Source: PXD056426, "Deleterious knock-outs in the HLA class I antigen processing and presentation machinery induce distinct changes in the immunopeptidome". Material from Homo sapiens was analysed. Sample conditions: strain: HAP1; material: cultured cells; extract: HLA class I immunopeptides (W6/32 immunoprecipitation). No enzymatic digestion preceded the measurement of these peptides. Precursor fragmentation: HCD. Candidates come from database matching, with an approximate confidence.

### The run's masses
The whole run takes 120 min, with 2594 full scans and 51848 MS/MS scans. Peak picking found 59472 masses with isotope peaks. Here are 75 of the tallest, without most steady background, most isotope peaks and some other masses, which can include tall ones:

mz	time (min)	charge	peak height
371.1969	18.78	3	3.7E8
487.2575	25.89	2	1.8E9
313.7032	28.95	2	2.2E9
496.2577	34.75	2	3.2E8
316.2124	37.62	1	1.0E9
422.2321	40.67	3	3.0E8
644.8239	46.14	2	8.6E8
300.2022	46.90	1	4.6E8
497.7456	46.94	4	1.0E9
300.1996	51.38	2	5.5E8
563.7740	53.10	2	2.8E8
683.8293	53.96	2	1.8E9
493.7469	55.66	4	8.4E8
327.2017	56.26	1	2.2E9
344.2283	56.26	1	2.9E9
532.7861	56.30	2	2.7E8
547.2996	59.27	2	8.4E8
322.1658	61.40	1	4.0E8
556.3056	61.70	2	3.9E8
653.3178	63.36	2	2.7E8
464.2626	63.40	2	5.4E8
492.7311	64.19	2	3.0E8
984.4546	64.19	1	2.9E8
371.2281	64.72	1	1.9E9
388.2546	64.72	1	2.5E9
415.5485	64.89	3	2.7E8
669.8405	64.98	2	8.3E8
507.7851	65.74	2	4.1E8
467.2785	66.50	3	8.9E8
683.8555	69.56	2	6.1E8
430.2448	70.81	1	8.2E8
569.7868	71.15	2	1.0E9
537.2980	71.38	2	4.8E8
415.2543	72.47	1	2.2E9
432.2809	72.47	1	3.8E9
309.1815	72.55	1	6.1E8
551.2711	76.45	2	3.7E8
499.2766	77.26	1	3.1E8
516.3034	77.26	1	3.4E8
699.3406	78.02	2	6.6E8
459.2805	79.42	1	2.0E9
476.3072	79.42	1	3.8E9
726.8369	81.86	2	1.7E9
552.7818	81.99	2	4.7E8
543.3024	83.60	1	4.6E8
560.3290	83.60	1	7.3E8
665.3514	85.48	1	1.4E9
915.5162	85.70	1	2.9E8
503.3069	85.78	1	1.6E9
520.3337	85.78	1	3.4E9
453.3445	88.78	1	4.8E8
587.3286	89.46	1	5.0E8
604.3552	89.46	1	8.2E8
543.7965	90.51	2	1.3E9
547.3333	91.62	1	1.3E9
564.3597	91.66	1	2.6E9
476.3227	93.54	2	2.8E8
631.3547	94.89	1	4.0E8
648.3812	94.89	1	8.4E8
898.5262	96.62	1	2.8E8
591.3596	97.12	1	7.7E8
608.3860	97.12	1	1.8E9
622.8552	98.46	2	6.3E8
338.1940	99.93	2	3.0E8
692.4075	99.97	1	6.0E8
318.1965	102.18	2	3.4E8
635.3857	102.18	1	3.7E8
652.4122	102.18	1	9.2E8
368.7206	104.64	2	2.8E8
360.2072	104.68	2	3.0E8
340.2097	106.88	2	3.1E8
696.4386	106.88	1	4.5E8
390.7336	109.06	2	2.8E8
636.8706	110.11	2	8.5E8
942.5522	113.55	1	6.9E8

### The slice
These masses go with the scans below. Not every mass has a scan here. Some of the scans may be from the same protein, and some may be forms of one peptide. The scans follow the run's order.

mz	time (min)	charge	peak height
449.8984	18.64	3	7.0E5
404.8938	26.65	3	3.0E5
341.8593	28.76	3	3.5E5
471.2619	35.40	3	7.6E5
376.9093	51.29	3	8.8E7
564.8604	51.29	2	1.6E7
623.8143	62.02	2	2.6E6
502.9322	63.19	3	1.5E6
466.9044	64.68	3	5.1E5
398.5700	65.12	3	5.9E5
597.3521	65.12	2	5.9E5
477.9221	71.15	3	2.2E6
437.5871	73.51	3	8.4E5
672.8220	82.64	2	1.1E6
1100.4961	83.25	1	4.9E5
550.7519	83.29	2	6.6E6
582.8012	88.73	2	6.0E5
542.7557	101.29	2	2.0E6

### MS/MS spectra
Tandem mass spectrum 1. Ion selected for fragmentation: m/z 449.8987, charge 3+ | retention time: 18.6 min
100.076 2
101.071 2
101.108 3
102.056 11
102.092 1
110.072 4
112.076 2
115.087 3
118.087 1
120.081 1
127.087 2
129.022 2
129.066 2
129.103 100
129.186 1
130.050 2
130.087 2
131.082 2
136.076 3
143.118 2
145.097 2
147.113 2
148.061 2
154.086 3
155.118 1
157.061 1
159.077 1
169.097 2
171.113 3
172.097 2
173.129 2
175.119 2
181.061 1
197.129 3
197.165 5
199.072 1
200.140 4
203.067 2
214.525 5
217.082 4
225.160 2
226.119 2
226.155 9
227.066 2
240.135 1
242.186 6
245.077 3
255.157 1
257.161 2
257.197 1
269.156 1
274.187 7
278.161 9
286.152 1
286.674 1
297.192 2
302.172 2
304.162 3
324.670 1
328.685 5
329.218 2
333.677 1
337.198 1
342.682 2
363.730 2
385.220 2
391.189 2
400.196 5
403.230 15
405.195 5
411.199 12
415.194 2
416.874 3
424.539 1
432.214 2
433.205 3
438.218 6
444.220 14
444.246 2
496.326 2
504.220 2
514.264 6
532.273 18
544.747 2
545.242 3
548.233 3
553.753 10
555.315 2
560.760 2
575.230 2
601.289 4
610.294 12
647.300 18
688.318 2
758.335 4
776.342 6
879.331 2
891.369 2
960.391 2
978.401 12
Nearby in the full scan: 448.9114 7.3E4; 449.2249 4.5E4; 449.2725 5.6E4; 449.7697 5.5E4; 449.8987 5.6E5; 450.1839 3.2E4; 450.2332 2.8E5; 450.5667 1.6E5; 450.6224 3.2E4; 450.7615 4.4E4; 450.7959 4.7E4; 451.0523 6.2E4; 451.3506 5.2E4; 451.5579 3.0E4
What it could be:
1. KLKSDEDEERV (99%)
Protein: Peptidyl-prolyl cis-trans isomerase FKBP10 (FKBP10, Q96AY3)
Peak identities: y4+ = 532.27, y5+ = 647.30, y3+ = 403.23, prec-NH3+++ = 444.22, y8+ = 978.40, y10++ = 610.29, immonium E = 102.06, y9++ = 553.75, b5-NH3++ = 278.16, y2+ = 274.19, b2+ = 242.19, y4-H2O+ = 514.26, y6+ = 776.34, b7-NH3++ = 400.20, y6-H2O+ = 758.34, y10-H2O++ = 601.29, a1+ = 101.11, y9-NH3++ = 545.24, b2-NH3+ = 225.16, y9-H2O++ = 544.75, y2-NH3+ = 257.16, int EER = 415.19, b5-NH3+ = 555.32, int LKSD = 444.25, int LKS = 329.22, b6-NH3++ = 342.68, y3-H2O+ = 385.22, y8-H2O+ = 960.39, y7+ = 891.37, y1-H2O+ = 100.08, y1+ = 118.09, b5++ = 286.67

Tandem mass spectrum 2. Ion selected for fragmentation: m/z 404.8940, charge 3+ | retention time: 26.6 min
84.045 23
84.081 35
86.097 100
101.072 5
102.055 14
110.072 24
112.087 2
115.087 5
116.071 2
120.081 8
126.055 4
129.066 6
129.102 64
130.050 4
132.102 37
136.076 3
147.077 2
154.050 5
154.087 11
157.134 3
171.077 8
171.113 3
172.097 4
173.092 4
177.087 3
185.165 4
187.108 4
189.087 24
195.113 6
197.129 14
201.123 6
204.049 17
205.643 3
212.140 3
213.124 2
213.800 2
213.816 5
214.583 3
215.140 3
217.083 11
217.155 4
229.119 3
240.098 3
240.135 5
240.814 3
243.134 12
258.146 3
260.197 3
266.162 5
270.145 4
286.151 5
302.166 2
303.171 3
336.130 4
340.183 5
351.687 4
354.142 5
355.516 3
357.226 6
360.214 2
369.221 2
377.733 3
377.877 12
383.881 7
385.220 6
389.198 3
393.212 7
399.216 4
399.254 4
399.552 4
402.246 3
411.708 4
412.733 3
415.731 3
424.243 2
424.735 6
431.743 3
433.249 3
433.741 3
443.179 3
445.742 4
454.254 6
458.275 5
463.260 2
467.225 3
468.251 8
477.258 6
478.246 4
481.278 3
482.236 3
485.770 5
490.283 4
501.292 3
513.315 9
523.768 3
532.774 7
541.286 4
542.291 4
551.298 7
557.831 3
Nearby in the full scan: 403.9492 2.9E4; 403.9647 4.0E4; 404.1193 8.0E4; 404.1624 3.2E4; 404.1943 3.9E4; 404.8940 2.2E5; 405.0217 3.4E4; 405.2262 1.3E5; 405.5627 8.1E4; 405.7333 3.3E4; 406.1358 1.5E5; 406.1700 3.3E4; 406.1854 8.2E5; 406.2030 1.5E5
What it could be:
1. SEHKTKLEQL (98%)
Protein: SCY1-like protein 2 (SCYL2, Q6P3W7)
Peak identities: immonium L/I = 86.10, y1+ = 132.10, immonium K-NH3 = 84.08, immonium H = 110.07, a2+ = 189.09, immonium E-H2O = 84.05, immonium E = 102.06, y2-NH3+ = 243.13, b2+ = 217.08, b8-H2O++ = 468.25, b9-NH3++ = 532.77, b8++ = 477.26, b3+ = 354.14, immonium Q = 101.07, prec-NH3+++ iso1 = 399.55, prec-NH3+++ = 399.22, b3-H2O+ = 336.13, b9++ = 541.29, y8-NH3++ = 490.28, b7++ = 412.73, b4+ = 482.24

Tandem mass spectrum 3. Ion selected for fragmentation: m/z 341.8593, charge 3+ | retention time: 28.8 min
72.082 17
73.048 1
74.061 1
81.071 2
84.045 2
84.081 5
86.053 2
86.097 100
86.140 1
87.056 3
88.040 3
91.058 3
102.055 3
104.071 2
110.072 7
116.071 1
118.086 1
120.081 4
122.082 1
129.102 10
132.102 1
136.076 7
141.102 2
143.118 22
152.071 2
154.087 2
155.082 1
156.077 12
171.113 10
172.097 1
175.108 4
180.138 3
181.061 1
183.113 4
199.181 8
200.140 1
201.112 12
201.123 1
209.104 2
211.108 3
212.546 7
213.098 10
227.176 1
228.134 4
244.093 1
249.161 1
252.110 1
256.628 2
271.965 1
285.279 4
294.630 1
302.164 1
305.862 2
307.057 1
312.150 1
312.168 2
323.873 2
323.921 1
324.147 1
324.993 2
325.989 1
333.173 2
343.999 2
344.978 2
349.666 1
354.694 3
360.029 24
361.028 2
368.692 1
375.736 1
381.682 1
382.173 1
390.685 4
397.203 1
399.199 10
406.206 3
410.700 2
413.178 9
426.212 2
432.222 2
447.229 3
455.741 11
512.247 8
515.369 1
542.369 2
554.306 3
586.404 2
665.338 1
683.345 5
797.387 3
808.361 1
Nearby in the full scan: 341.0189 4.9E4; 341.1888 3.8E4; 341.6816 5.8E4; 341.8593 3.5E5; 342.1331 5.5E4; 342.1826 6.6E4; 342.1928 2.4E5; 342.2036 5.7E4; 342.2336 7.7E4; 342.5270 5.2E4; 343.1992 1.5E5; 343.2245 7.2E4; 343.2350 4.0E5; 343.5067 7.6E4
What it could be:
1. LLNEKNHGV (99%)
Protein: AP-1 complex subunit gamma-1 (AP1G1, O43747)
Peak identities: immonium L/I = 86.10, immonium V = 72.08, y8++ = 455.74, y7++ = 399.20, a2+ = 199.18, immonium H = 110.07, immonium K-NH3 = 84.08, y6+ = 683.35, int LN = 228.13, y7-NH3++ = 390.69, y2+ = 175.11, y8-NH3++ = 447.23, immonium E = 102.06, y5+ = 554.31, immonium N = 87.06, y7+ = 797.39, y3+ = 312.17, y4+ = 426.21, immonium E-H2O = 84.05, y6-H2O++ = 333.17, y1+ = 118.09, y6-H2O+ = 665.34, int NH = 252.11, int NE = 244.09, int LN-CO = 200.14, b2+ = 227.18

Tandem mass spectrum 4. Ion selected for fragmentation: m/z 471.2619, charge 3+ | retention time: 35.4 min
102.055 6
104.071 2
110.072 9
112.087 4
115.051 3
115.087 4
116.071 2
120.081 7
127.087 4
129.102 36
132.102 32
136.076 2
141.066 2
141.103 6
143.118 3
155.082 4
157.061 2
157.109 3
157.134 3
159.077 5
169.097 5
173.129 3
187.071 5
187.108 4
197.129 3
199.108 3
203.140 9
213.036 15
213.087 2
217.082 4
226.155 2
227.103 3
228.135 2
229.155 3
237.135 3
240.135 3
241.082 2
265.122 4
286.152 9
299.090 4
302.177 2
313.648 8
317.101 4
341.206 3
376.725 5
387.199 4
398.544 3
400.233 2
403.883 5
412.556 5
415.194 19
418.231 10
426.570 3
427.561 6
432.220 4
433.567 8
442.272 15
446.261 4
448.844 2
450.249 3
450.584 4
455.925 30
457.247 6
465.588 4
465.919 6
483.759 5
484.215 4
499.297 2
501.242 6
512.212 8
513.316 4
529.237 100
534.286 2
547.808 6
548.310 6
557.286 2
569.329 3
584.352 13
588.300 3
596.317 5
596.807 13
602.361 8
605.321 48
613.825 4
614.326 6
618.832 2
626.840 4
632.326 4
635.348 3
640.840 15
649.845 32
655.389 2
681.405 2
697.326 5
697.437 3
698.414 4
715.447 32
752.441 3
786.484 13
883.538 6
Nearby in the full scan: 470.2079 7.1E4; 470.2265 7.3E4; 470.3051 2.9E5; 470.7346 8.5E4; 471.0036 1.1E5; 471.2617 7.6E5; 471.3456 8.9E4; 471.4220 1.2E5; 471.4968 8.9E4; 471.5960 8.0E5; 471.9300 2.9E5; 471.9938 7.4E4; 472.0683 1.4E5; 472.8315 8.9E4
What it could be:
1. REENPALRKDAL (99%)
Protein: TOG array regulator of axonemal microtubules protein 1 (TOGARAM1, Q9Y4F4)
Peak identities: b4+ = 529.24, b10++ = 605.32, y1+ = 132.10, y6+ = 715.45, b3+ = 415.19, b11++ = 640.84, y8++ = 442.27, b10-NH3++ = 596.81, y7+ = 786.48, y5-H2O+ = 584.35, b2+ = 286.15, y2+ = 203.14, b4-NH3+ = 512.21, y5+ = 602.36, b5++ = 313.65, b9++ iso1 = 548.31, int PA-CO = 141.10, y8+ = 883.54, b9++ = 547.81, a4+ = 501.24, prec-NH3+++ iso1 = 465.92, immonium E = 102.06, int DA-CO = 159.08, b10-H2O++ = 596.32, b8++ = 483.76, int PA = 169.10, int DA = 187.07, b6+ = 697.33, b4++ = 265.12, prec-NH3+++ = 465.59, a3+ = 387.20, y6-NH3+ = 698.41, immonium R-NH3 = 112.09, int LRKD = 513.32, b11-NH3++ = 632.33, y4+ = 446.26, y6-H2O+ = 697.44, y9++ = 499.30, int PALRKD = 681.41, int RKD = 400.23

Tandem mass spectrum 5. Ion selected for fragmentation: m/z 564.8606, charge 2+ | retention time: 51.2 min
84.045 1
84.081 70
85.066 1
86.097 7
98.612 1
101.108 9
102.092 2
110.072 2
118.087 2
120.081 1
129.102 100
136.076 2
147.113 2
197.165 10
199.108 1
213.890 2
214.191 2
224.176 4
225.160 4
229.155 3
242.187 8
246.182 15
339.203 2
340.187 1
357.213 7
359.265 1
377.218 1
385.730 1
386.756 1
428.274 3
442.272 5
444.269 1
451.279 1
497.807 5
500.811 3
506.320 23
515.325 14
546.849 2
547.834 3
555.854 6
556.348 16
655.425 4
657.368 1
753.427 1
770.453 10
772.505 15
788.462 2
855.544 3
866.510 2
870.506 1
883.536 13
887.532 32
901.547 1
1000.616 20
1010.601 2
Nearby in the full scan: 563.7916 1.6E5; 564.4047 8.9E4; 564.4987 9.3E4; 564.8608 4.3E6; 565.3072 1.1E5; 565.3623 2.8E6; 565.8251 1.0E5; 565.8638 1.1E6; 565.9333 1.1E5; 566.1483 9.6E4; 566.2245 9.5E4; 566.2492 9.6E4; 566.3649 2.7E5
What it could be:
1. KLDGSRLIKV (99%)
Protein: Small ribosomal subunit protein eS7 (RPS7, P62081)
Peak identities: immonium K-NH3 = 84.08, y8+ = 887.53, b9++ = 506.32, y9+ = 1000.62, prec-NH3++ = 556.35, y7+ = 772.51, y2+ = 246.18, b8+ = 883.54, b7+ = 770.45, a1+ = 101.11, b2+ = 242.19, immonium L/I = 86.10, b3+ = 357.21, prec-H2O++ = 555.85, b8++ = 442.27, b9-NH3++ = 497.81, b2-H2O+ = 224.18, b2-NH3+ = 225.16, y2-NH3+ = 229.16, y9++ = 500.81, a8+ = 855.54, b8-NH3+ = 866.51, a2+ = 214.19, y1+ = 118.09, b3-H2O+ = 339.20, y8-NH3+ = 870.51, b3-NH3+ = 340.19, y8++ = 444.27, b6+ = 657.37, y7++ = 386.76, b7-NH3+ = 753.43, b7++ = 385.73, y3+ = 359.27, b7-NH3++ = 377.22

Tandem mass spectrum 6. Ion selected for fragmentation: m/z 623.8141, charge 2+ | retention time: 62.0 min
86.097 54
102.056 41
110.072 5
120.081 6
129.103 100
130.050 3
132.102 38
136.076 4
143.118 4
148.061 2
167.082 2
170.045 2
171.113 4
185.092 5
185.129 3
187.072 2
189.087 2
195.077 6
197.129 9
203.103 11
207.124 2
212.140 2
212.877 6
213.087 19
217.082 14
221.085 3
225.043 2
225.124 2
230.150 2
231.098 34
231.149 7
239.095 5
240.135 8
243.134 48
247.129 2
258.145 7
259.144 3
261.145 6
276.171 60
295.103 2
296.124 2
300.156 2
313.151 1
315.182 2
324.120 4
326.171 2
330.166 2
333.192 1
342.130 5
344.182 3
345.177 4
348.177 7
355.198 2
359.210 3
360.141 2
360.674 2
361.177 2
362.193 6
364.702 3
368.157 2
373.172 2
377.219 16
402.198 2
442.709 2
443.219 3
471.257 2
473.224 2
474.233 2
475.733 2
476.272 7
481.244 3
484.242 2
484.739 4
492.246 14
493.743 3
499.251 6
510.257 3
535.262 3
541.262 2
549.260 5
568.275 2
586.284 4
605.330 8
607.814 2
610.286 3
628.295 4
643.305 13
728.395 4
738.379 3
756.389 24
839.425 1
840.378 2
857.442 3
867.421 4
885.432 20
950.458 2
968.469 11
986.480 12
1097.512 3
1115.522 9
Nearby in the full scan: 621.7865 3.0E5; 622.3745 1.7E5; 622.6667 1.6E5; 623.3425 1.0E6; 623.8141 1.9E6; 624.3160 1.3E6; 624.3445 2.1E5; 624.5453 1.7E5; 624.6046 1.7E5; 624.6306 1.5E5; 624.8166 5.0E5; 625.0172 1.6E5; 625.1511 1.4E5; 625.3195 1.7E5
What it could be:
1. KESGPSGIETEL (99%)
Protein: WD repeat-containing protein 36 (WDR36, Q8NI36)
Peak identities: immonium L/I = 86.10, y2-H2O+ = 243.13, immonium E = 102.06, y1+ = 132.10, b8+ = 756.39, b9+ = 885.43, b7+ = 643.31, b10+ = 986.48, b10-H2O+ = 968.47, b11+ = 1115.52, b2-H2O+ = 240.14, b2+ = 258.15, y2+ = 261.15, b5+ = 499.25, y3+ = 362.19, int ETE-H2O = 342.13, b11-H2O++ = 549.26, b3+ = 345.18, b6+ = 586.28, b9-H2O+ = 867.42, b10-H2O++ = 484.74, a8+ = 728.40, b11-H2O+ = 1097.51, b8-H2O+ = 738.38, b10++ = 493.74, y3-H2O+ = 344.18, b5-H2O+ = 481.24, b9++ = 443.22, a9+ = 857.44, b4+ = 402.20, b6-H2O+ = 568.28, int PSGI = 355.20, int PSGIE = 484.24, a2+ = 230.15, y4-H2O+ = 473.22, int ETE = 360.14, a5+ = 471.26, int GIE = 300.16, b7-H2O++ = 313.15

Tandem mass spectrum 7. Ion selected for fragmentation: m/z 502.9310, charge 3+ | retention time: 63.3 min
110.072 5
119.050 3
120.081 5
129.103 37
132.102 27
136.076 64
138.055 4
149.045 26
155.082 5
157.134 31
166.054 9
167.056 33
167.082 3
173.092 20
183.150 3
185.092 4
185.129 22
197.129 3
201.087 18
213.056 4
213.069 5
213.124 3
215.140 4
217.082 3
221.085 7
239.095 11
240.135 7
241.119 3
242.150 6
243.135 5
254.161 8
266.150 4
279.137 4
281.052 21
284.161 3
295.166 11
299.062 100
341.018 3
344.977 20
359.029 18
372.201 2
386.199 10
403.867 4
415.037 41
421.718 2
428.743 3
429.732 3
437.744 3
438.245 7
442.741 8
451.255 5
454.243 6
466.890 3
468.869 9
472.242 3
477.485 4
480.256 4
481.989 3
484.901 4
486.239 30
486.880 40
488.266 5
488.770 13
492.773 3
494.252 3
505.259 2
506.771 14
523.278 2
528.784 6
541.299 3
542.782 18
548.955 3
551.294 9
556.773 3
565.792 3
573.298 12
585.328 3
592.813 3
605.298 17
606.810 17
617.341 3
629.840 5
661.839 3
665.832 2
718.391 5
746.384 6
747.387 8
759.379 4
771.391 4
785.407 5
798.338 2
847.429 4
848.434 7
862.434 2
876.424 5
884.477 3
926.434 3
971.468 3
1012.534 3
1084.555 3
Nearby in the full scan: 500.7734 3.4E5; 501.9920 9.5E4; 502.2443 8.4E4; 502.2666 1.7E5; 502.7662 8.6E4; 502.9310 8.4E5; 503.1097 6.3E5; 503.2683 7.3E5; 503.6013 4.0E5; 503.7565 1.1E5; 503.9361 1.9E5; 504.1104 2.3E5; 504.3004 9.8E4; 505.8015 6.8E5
What it could be:
1. AEPRPPHGELQYL (99%)
Protein: Thymidylate synthase (TYMS, P04818)
Peak identities: immonium Y = 136.08, b9++ = 486.24, y1+ = 132.10, a2+ = 173.09, b10++ = 542.78, b2+ = 201.09, b11++ = 606.81, y2+ = 295.17, b5+ = 551.29, b4+ = 454.24, b7+ = 785.41, immonium H = 110.07, int EPRP = 480.26, b9+ = 971.47, b10+ = 1084.56, int PRPPH = 585.33, b8++ = 421.72

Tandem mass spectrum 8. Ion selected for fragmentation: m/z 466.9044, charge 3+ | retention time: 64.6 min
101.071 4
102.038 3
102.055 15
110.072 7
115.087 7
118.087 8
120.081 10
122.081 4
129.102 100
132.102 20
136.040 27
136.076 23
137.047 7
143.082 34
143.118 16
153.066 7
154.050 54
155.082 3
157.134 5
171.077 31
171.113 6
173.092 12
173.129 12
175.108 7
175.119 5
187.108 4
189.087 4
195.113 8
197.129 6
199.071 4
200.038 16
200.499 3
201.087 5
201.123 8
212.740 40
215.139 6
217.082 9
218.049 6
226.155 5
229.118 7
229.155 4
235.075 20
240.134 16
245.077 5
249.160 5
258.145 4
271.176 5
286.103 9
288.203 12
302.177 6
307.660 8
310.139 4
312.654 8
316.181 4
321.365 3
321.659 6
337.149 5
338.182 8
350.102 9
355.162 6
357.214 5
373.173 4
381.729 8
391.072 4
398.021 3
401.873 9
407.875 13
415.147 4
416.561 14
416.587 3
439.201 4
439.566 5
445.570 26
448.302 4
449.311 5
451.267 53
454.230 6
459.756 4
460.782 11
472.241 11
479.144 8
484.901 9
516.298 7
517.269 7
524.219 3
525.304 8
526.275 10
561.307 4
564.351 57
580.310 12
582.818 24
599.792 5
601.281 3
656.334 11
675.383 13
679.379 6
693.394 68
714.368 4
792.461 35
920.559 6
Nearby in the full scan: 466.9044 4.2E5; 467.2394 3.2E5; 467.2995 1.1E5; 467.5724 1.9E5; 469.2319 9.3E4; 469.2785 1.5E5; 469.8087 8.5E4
What it could be:
1. SM[Oxidation]DEKVELYRI (99%)
Protein: Cytochrome c oxidase subunit 4 isoform 1, mitochondrial (COX4I1, P13073)
Peak identities: y5+ = 693.39, y4+ = 564.35, y3+ = 451.27, y6+ = 792.46, b2-CH4SO+ = 171.08, prec-CH4SO+++ = 445.57, y9++ = 582.82, immonium Y = 136.08, y1+ = 132.10, b2+ = 235.08, immonium E = 102.06, y5-H2O+ = 675.38, y2+ = 288.20, y7++ = 460.78, int DEKV = 472.24, y10++ = 656.33, b3-CH4SO+ = 286.10, b3+ = 350.10, y8++ = 525.30, b4+ = 479.14, y8-H2O++ = 516.30, y7+ = 920.56, int DEK-H2O = 355.16, y2-NH3+ = 271.18, int EKV = 357.21, int DEK = 373.17, b4-CH4SO+ = 415.15

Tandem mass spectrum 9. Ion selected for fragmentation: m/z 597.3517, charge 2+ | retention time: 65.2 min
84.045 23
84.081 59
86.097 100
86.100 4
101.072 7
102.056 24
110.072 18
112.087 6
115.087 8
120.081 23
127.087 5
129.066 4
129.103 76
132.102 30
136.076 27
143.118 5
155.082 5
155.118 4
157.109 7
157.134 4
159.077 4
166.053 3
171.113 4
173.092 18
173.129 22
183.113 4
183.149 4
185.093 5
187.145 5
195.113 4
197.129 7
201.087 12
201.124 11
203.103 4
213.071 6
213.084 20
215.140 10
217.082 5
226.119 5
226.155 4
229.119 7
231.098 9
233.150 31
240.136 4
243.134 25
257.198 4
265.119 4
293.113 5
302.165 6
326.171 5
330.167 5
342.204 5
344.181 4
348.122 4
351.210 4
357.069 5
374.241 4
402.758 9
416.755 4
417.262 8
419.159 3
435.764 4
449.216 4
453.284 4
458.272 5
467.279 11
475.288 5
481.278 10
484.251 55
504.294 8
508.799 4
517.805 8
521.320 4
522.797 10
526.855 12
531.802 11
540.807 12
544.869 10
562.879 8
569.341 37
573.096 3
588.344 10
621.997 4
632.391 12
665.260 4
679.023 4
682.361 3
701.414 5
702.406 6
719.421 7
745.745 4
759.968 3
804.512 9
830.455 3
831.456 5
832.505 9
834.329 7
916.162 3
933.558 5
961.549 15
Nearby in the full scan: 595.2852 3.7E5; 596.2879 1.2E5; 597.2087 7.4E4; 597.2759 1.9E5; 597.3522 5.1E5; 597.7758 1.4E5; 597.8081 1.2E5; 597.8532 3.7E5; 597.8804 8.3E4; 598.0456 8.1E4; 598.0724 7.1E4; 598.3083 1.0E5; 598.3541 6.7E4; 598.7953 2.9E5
What it could be:
1. RLFSKSIETL (99%)
Protein: SUMO-activating enzyme subunit 2 (UBA2, Q9UBT2)
Peak identities: immonium L/I = 86.10, immonium K-NH3 = 84.08, y2+ = 233.15, y1+ = 132.10, immonium E = 102.06, immonium F = 120.08, immonium E-H2O = 84.05, b8+ = 961.55, b5+ = 632.39, b9++ = 531.80, y2-H2O+ = 215.14, b8++ = 481.28, b9-H2O++ = 522.80, prec-H2O++ = 588.34, b7+ = 832.51, a7+ = 804.51, b4+ = 504.29, b3+ = 417.26, b6+ = 719.42, immonium R-NH3 = 112.09, b6-H2O+ = 701.41, a8+ = 933.56, int SIE = 330.17, y3-H2O+ = 344.18, b6-H2O++ = 351.21, b7++ = 416.76

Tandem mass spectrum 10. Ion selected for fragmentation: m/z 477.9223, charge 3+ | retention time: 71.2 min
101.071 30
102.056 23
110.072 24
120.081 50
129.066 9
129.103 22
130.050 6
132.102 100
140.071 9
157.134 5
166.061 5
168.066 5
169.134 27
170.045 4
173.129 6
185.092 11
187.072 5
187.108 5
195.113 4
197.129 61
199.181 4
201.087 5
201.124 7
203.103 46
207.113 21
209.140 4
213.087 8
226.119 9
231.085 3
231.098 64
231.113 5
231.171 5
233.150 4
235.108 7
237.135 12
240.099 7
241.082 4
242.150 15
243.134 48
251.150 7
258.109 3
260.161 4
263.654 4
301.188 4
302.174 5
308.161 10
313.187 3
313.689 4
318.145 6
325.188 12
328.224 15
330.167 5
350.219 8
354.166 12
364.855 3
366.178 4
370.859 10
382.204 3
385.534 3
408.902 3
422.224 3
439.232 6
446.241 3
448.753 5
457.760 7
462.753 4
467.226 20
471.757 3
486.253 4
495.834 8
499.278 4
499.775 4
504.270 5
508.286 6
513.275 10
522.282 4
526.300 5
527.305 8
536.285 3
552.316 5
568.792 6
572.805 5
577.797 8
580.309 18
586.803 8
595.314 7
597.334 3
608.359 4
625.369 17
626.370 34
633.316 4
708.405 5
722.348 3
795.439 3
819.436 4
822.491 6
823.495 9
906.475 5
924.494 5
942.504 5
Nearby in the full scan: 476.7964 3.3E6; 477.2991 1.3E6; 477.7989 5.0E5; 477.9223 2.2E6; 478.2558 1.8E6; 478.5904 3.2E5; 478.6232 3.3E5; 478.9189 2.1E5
What it could be:
1. TEVHLKSFTEQL (99%)
Protein: Protein argonaute-2 (AGO2, Q9UKV8)
Peak identities: y1+ = 132.10, b2+ = 231.10, immonium F = 120.08, y2-NH3+ = 243.13, a2+ = 203.10, immonium Q = 101.07, immonium H = 110.07, immonium E = 102.06, int SF-CO = 207.11, b4+ = 467.23, b5+ = 580.31, y2-H2O+ = 242.15, int VH = 237.14, b9-H2O++ = 513.28, b10++ = 586.80, b10-H2O++ = 577.80, b2-H2O+ = 213.09, int VHL = 350.22, int HL = 251.15, int SF = 235.11, int EQ-H2O = 240.10, a4+ = 439.23, b3+ = 330.17, a3+ = 302.17, a5+ = 552.32, b8+ = 942.50, b8-H2O+ = 924.49, b6+ = 708.41, b9++ = 522.28, b8-H2O++ = 462.75, y2+ = 260.16, int VH-CO = 209.14, int EVH = 366.18, b8++ = 471.76, int EQ = 258.11, b7+ = 795.44

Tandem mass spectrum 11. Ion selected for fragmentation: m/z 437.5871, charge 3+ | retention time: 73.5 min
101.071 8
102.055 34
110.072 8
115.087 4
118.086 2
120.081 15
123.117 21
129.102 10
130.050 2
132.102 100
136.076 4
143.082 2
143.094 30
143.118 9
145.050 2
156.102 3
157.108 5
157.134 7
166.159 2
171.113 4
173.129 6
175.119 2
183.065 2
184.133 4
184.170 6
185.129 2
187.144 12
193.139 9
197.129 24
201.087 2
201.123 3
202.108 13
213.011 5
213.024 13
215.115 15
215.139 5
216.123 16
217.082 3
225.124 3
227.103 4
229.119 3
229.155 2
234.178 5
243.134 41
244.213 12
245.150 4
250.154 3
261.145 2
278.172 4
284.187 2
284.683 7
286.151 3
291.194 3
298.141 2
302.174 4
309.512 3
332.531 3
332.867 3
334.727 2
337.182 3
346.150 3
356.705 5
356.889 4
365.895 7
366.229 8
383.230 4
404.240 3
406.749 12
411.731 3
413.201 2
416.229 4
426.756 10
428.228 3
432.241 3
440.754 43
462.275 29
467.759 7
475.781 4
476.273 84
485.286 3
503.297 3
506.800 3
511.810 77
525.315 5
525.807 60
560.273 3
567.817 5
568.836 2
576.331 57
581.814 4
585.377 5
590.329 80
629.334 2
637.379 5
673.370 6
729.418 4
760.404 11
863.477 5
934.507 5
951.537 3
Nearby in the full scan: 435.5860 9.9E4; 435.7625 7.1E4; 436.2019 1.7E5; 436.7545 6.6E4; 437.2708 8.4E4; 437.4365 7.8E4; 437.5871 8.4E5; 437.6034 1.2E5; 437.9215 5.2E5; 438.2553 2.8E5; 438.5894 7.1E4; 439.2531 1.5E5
What it could be:
1. RELRVPEAVEL (99%)
Protein: Zinc finger and BTB domain-containing protein 48 (ZBTB48, P10074)
Peak identities: y1+ = 132.10, b8++ = 476.27, b10++ = 590.33, b9++ = 525.81, b7++ = 440.75, y2-H2O+ = 243.13, immonium E = 102.06, int VP = 197.13, int AV-CO = 143.12, b8-NH3++ = 467.76, b5-NH3+ = 637.38, b8-NH3+ = 934.51, b7-NH3+ = 863.48, b10-NH3++ = 581.81, int PE = 227.10, b4++ = 278.17, int AV = 171.11, b8+ = 951.54, int VE-CO = 201.12, b2+ = 286.15, b7-NH3++ = 432.24, int VE = 229.12, int EA = 201.09, y2+ = 261.15, int PEA = 298.14

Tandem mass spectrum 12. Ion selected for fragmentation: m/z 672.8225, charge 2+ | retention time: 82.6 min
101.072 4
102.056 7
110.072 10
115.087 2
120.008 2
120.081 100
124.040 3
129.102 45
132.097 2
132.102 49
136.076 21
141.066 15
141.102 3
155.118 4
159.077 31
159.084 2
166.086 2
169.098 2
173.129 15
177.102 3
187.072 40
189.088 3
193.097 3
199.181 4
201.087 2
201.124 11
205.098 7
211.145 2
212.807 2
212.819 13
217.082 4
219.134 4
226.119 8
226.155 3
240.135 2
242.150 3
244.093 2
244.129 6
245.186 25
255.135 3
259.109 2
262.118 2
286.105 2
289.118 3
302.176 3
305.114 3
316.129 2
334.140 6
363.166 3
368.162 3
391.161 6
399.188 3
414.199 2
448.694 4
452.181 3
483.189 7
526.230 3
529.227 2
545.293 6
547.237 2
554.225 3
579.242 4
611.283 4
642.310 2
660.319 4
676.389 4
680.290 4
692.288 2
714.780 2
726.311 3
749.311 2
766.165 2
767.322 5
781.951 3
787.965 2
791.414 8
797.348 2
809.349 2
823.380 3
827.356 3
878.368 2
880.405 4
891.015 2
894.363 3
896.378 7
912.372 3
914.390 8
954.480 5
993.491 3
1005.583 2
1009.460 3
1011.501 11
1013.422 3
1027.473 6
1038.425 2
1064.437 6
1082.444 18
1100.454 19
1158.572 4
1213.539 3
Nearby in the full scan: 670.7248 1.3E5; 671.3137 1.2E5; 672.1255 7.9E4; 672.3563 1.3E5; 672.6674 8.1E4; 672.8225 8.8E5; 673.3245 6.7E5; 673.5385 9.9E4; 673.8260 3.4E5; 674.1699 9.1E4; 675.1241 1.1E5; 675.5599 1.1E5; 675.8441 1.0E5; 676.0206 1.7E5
What it could be:
1. GEFGYDKDTSLL (99%)
Protein: Death-associated protein kinase 1 (DAPK1, P53355)
Peak identities: immonium F = 120.08, y1+ = 132.10, b2+ = 187.07, a2+ = 159.08, y2+ = 245.19, immonium Y = 136.08, b10+ = 1100.45, b10-H2O+ = 1082.44, int SL-CO = 173.13, int SL = 201.12, y9+ = 1011.50, y7+ = 791.41, int FG = 205.10, immonium E = 102.06, int FGYD = 483.19, int DK = 244.13, b4+ = 391.16, b3+ = 334.14, y8+ = 954.48, y10+ = 1158.57, int DT = 217.08, y6+ = 676.39, b5+ = 554.23, a5+ = 526.23, b8+ = 912.37, b8-H2O+ = 894.36, b11+ = 1213.54, int FG-CO = 177.10, b9+ = 1013.42, y9-H2O+ = 993.49, int TS = 189.09, a4+ = 363.17, int FGY = 368.16, b3-H2O+ = 316.13, b7+ = 797.35

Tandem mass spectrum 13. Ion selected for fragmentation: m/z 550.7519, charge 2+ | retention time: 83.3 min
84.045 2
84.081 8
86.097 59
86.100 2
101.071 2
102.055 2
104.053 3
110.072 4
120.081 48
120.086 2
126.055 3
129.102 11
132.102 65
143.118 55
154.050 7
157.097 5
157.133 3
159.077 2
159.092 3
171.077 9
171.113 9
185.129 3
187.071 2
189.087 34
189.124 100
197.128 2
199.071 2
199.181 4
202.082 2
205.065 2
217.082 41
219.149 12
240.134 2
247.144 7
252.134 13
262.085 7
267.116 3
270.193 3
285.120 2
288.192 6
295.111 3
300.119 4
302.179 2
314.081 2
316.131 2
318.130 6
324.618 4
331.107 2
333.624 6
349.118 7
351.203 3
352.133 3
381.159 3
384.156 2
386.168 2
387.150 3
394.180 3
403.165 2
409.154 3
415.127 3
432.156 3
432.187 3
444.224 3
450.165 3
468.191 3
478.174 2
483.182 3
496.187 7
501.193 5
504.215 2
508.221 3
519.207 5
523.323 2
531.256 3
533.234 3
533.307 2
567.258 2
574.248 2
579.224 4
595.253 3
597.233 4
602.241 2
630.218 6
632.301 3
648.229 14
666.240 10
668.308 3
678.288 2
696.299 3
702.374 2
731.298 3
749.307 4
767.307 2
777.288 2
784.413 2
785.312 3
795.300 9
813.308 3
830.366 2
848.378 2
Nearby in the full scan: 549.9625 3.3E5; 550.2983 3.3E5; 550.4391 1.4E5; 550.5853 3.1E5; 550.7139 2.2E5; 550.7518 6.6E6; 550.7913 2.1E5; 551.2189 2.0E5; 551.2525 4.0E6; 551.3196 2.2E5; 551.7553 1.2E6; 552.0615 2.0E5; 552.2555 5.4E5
What it could be:
1. SETSGGM[Oxidation]FVGL (99%)
Protein: Transmembrane protein 43 (TMEM43, Q9BTV4)
Peak identities: y2+ = 189.12, y1+ = 132.10, immonium L/I = 86.10, immonium F = 120.08, b2+ = 217.08, a2+ = 189.09, b7-H2O+ = 648.23, int FV-CO = 219.15, int VG-CO = 129.10, b7+ = 666.24, y2-H2O+ = 171.11, b8-H2O+ = 795.30, int SGGM[Oxidation] = 349.12, int FV = 247.14, int GGM[Oxidation] = 262.09, y3+ = 288.19, b3+ = 318.13, int VG = 157.10, b6+ = 519.21, b6-H2O+ = 501.19, b3-H2O+ = 300.12, b8-CH4SO+ = 749.31, int GM[Oxidation]F = 352.13, a8+ = 785.31, int GGM[Oxidation]F = 409.15, b8+ = 813.31, int M[Oxidation]FV = 394.18, int M[Oxidation]F = 295.11, immonium M = 104.05, int M[Oxidation]F-CO = 267.12, b4-H2O+ = 387.15, b9-CH4SO+ = 848.38, immonium E-H2O = 84.05, b7-CH4SO+ = 602.24, int GM[Oxidation] = 205.07, immonium E = 102.06, b2-H2O+ = 199.07, int SGG = 202.08

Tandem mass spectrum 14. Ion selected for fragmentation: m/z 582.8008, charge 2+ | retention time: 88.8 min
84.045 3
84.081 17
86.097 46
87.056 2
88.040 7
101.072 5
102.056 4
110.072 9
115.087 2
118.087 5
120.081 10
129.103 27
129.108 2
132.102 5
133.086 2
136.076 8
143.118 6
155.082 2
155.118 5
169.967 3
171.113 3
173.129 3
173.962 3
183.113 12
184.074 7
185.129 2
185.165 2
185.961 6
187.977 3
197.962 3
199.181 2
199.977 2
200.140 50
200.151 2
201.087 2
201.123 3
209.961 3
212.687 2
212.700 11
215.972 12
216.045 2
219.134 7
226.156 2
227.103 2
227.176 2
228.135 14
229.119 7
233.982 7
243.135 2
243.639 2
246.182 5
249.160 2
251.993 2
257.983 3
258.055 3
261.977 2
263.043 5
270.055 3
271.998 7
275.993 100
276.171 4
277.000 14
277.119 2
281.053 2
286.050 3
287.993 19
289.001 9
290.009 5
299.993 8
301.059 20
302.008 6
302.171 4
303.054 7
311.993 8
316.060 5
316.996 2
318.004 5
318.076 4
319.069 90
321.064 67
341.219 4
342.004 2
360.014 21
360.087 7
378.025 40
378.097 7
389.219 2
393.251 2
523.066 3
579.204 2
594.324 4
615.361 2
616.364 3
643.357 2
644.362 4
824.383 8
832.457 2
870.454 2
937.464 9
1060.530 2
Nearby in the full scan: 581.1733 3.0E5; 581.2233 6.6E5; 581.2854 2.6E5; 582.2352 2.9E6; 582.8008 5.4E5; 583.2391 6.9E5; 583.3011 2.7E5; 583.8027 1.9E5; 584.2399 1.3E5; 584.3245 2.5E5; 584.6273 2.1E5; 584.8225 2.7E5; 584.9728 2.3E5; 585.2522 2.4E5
What it could be:
1. NLLDDSNFKV (99%)
Protein: TOG array regulator of axonemal microtubules protein 1 (TOGARAM1, Q9Y4F4)
Peak identities: a2+ = 200.14, immonium L/I = 86.10, immonium K-NH3 = 84.08, b2+ = 228.14, immonium F = 120.08, y8+ = 937.46, y7+ = 824.38, immonium D = 88.04, y2+ = 246.18, y1+ = 118.09, b3+ = 341.22, y5+ = 594.32, y3+ = 393.25, a1+ = 87.06

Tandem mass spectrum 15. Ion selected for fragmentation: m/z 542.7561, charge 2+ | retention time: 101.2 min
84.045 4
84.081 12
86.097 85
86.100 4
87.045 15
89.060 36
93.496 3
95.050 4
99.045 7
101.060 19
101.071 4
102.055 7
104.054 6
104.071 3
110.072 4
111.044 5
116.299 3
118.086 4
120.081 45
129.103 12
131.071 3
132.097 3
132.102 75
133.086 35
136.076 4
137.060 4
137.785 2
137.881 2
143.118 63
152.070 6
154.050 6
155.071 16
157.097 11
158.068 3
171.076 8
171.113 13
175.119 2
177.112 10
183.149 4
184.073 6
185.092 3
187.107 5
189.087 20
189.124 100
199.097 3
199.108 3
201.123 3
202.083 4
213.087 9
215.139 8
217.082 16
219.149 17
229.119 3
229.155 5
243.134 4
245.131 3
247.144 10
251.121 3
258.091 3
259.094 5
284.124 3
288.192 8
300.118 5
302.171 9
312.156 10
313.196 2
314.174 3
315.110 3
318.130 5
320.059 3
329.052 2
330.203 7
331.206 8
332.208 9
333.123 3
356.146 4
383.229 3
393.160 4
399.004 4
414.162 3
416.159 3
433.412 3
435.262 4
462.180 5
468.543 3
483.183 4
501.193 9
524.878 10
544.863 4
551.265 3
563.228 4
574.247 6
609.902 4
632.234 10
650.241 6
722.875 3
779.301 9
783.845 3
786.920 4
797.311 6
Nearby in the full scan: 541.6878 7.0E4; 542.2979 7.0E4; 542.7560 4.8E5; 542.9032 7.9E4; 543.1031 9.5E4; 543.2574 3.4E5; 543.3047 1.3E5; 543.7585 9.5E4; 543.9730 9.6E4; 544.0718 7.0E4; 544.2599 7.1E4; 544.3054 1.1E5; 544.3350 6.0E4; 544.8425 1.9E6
Relative to scan 13, the neutral mass is about 15.99 Da lighter. The peaks in common include scan 13's b2+, b3+, y1+, y2+ and y3+. Shifted by that mass: that scan's b7+ to 650.24, b8+ to 797.31.
What it could be:
1. SETSGGMFVGL (99%)
Protein: Transmembrane protein 43 (TMEM43, Q9BTV4)
Peak identities: y2+ = 189.12, immonium L/I = 86.10, y1+ = 132.10, immonium F = 120.08, a2+ = 189.09, int FV-CO = 219.15, b2+ = 217.08, y2-H2O+ = 171.11, int VG-CO = 129.10, int VG = 157.10, b7-H2O+ = 632.23, int FV = 247.14, b6-H2O+ = 501.19, b8-H2O+ = 779.30, y3+ = 288.19, immonium E = 102.06, b8+ = 797.31, immonium M = 104.05, b7+ = 650.24, int SGG-H2O = 184.07, b5+ = 462.18, b3-H2O+ = 300.12, b3+ = 318.13, int GGMF = 393.16, y4+ = 435.26, immonium E-H2O = 84.05, int SGG = 202.08, int SGGM = 333.12

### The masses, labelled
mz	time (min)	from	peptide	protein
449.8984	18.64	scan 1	KLKSDEDEERV	FKBP10
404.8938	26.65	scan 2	SEHKTKLEQL	SCYL2
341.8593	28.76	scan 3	LLNEKNHGV	AP1G1
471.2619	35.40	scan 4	REENPALRKDAL	TOGARAM1
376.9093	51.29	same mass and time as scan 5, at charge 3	KLDGSRLIKV	RPS7
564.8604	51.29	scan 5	KLDGSRLIKV	RPS7
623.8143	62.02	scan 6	KESGPSGIETEL	WDR36
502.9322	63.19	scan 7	AEPRPPHGELQYL	TYMS
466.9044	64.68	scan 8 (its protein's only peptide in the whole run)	SM[Oxidation]DEKVELYRI	COX4I1 (rests on one peptide)
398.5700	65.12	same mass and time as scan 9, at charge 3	RLFSKSIETL	UBA2
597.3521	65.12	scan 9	RLFSKSIETL	UBA2
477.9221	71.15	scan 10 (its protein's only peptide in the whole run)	TEVHLKSFTEQL	AGO2 (rests on one peptide)
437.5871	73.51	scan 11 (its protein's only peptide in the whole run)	RELRVPEAVEL	ZBTB48 (rests on one peptide)
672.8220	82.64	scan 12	GEFGYDKDTSLL	DAPK1
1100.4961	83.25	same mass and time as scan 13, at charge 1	SETSGGM[Oxidation]FVGL	TMEM43
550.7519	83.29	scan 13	SETSGGM[Oxidation]FVGL	TMEM43
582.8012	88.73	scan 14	NLLDDSNFKV	TOGARAM1
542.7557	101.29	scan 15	SETSGGMFVGL	TMEM43

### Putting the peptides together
- Scans 4 and 14: 2 peptides of TOG array regulator of axonemal microtubules protein 1 (TOGARAM1, Q9Y4F4). These scans cover residues 189-200 and 401-410 of its 1720 residues.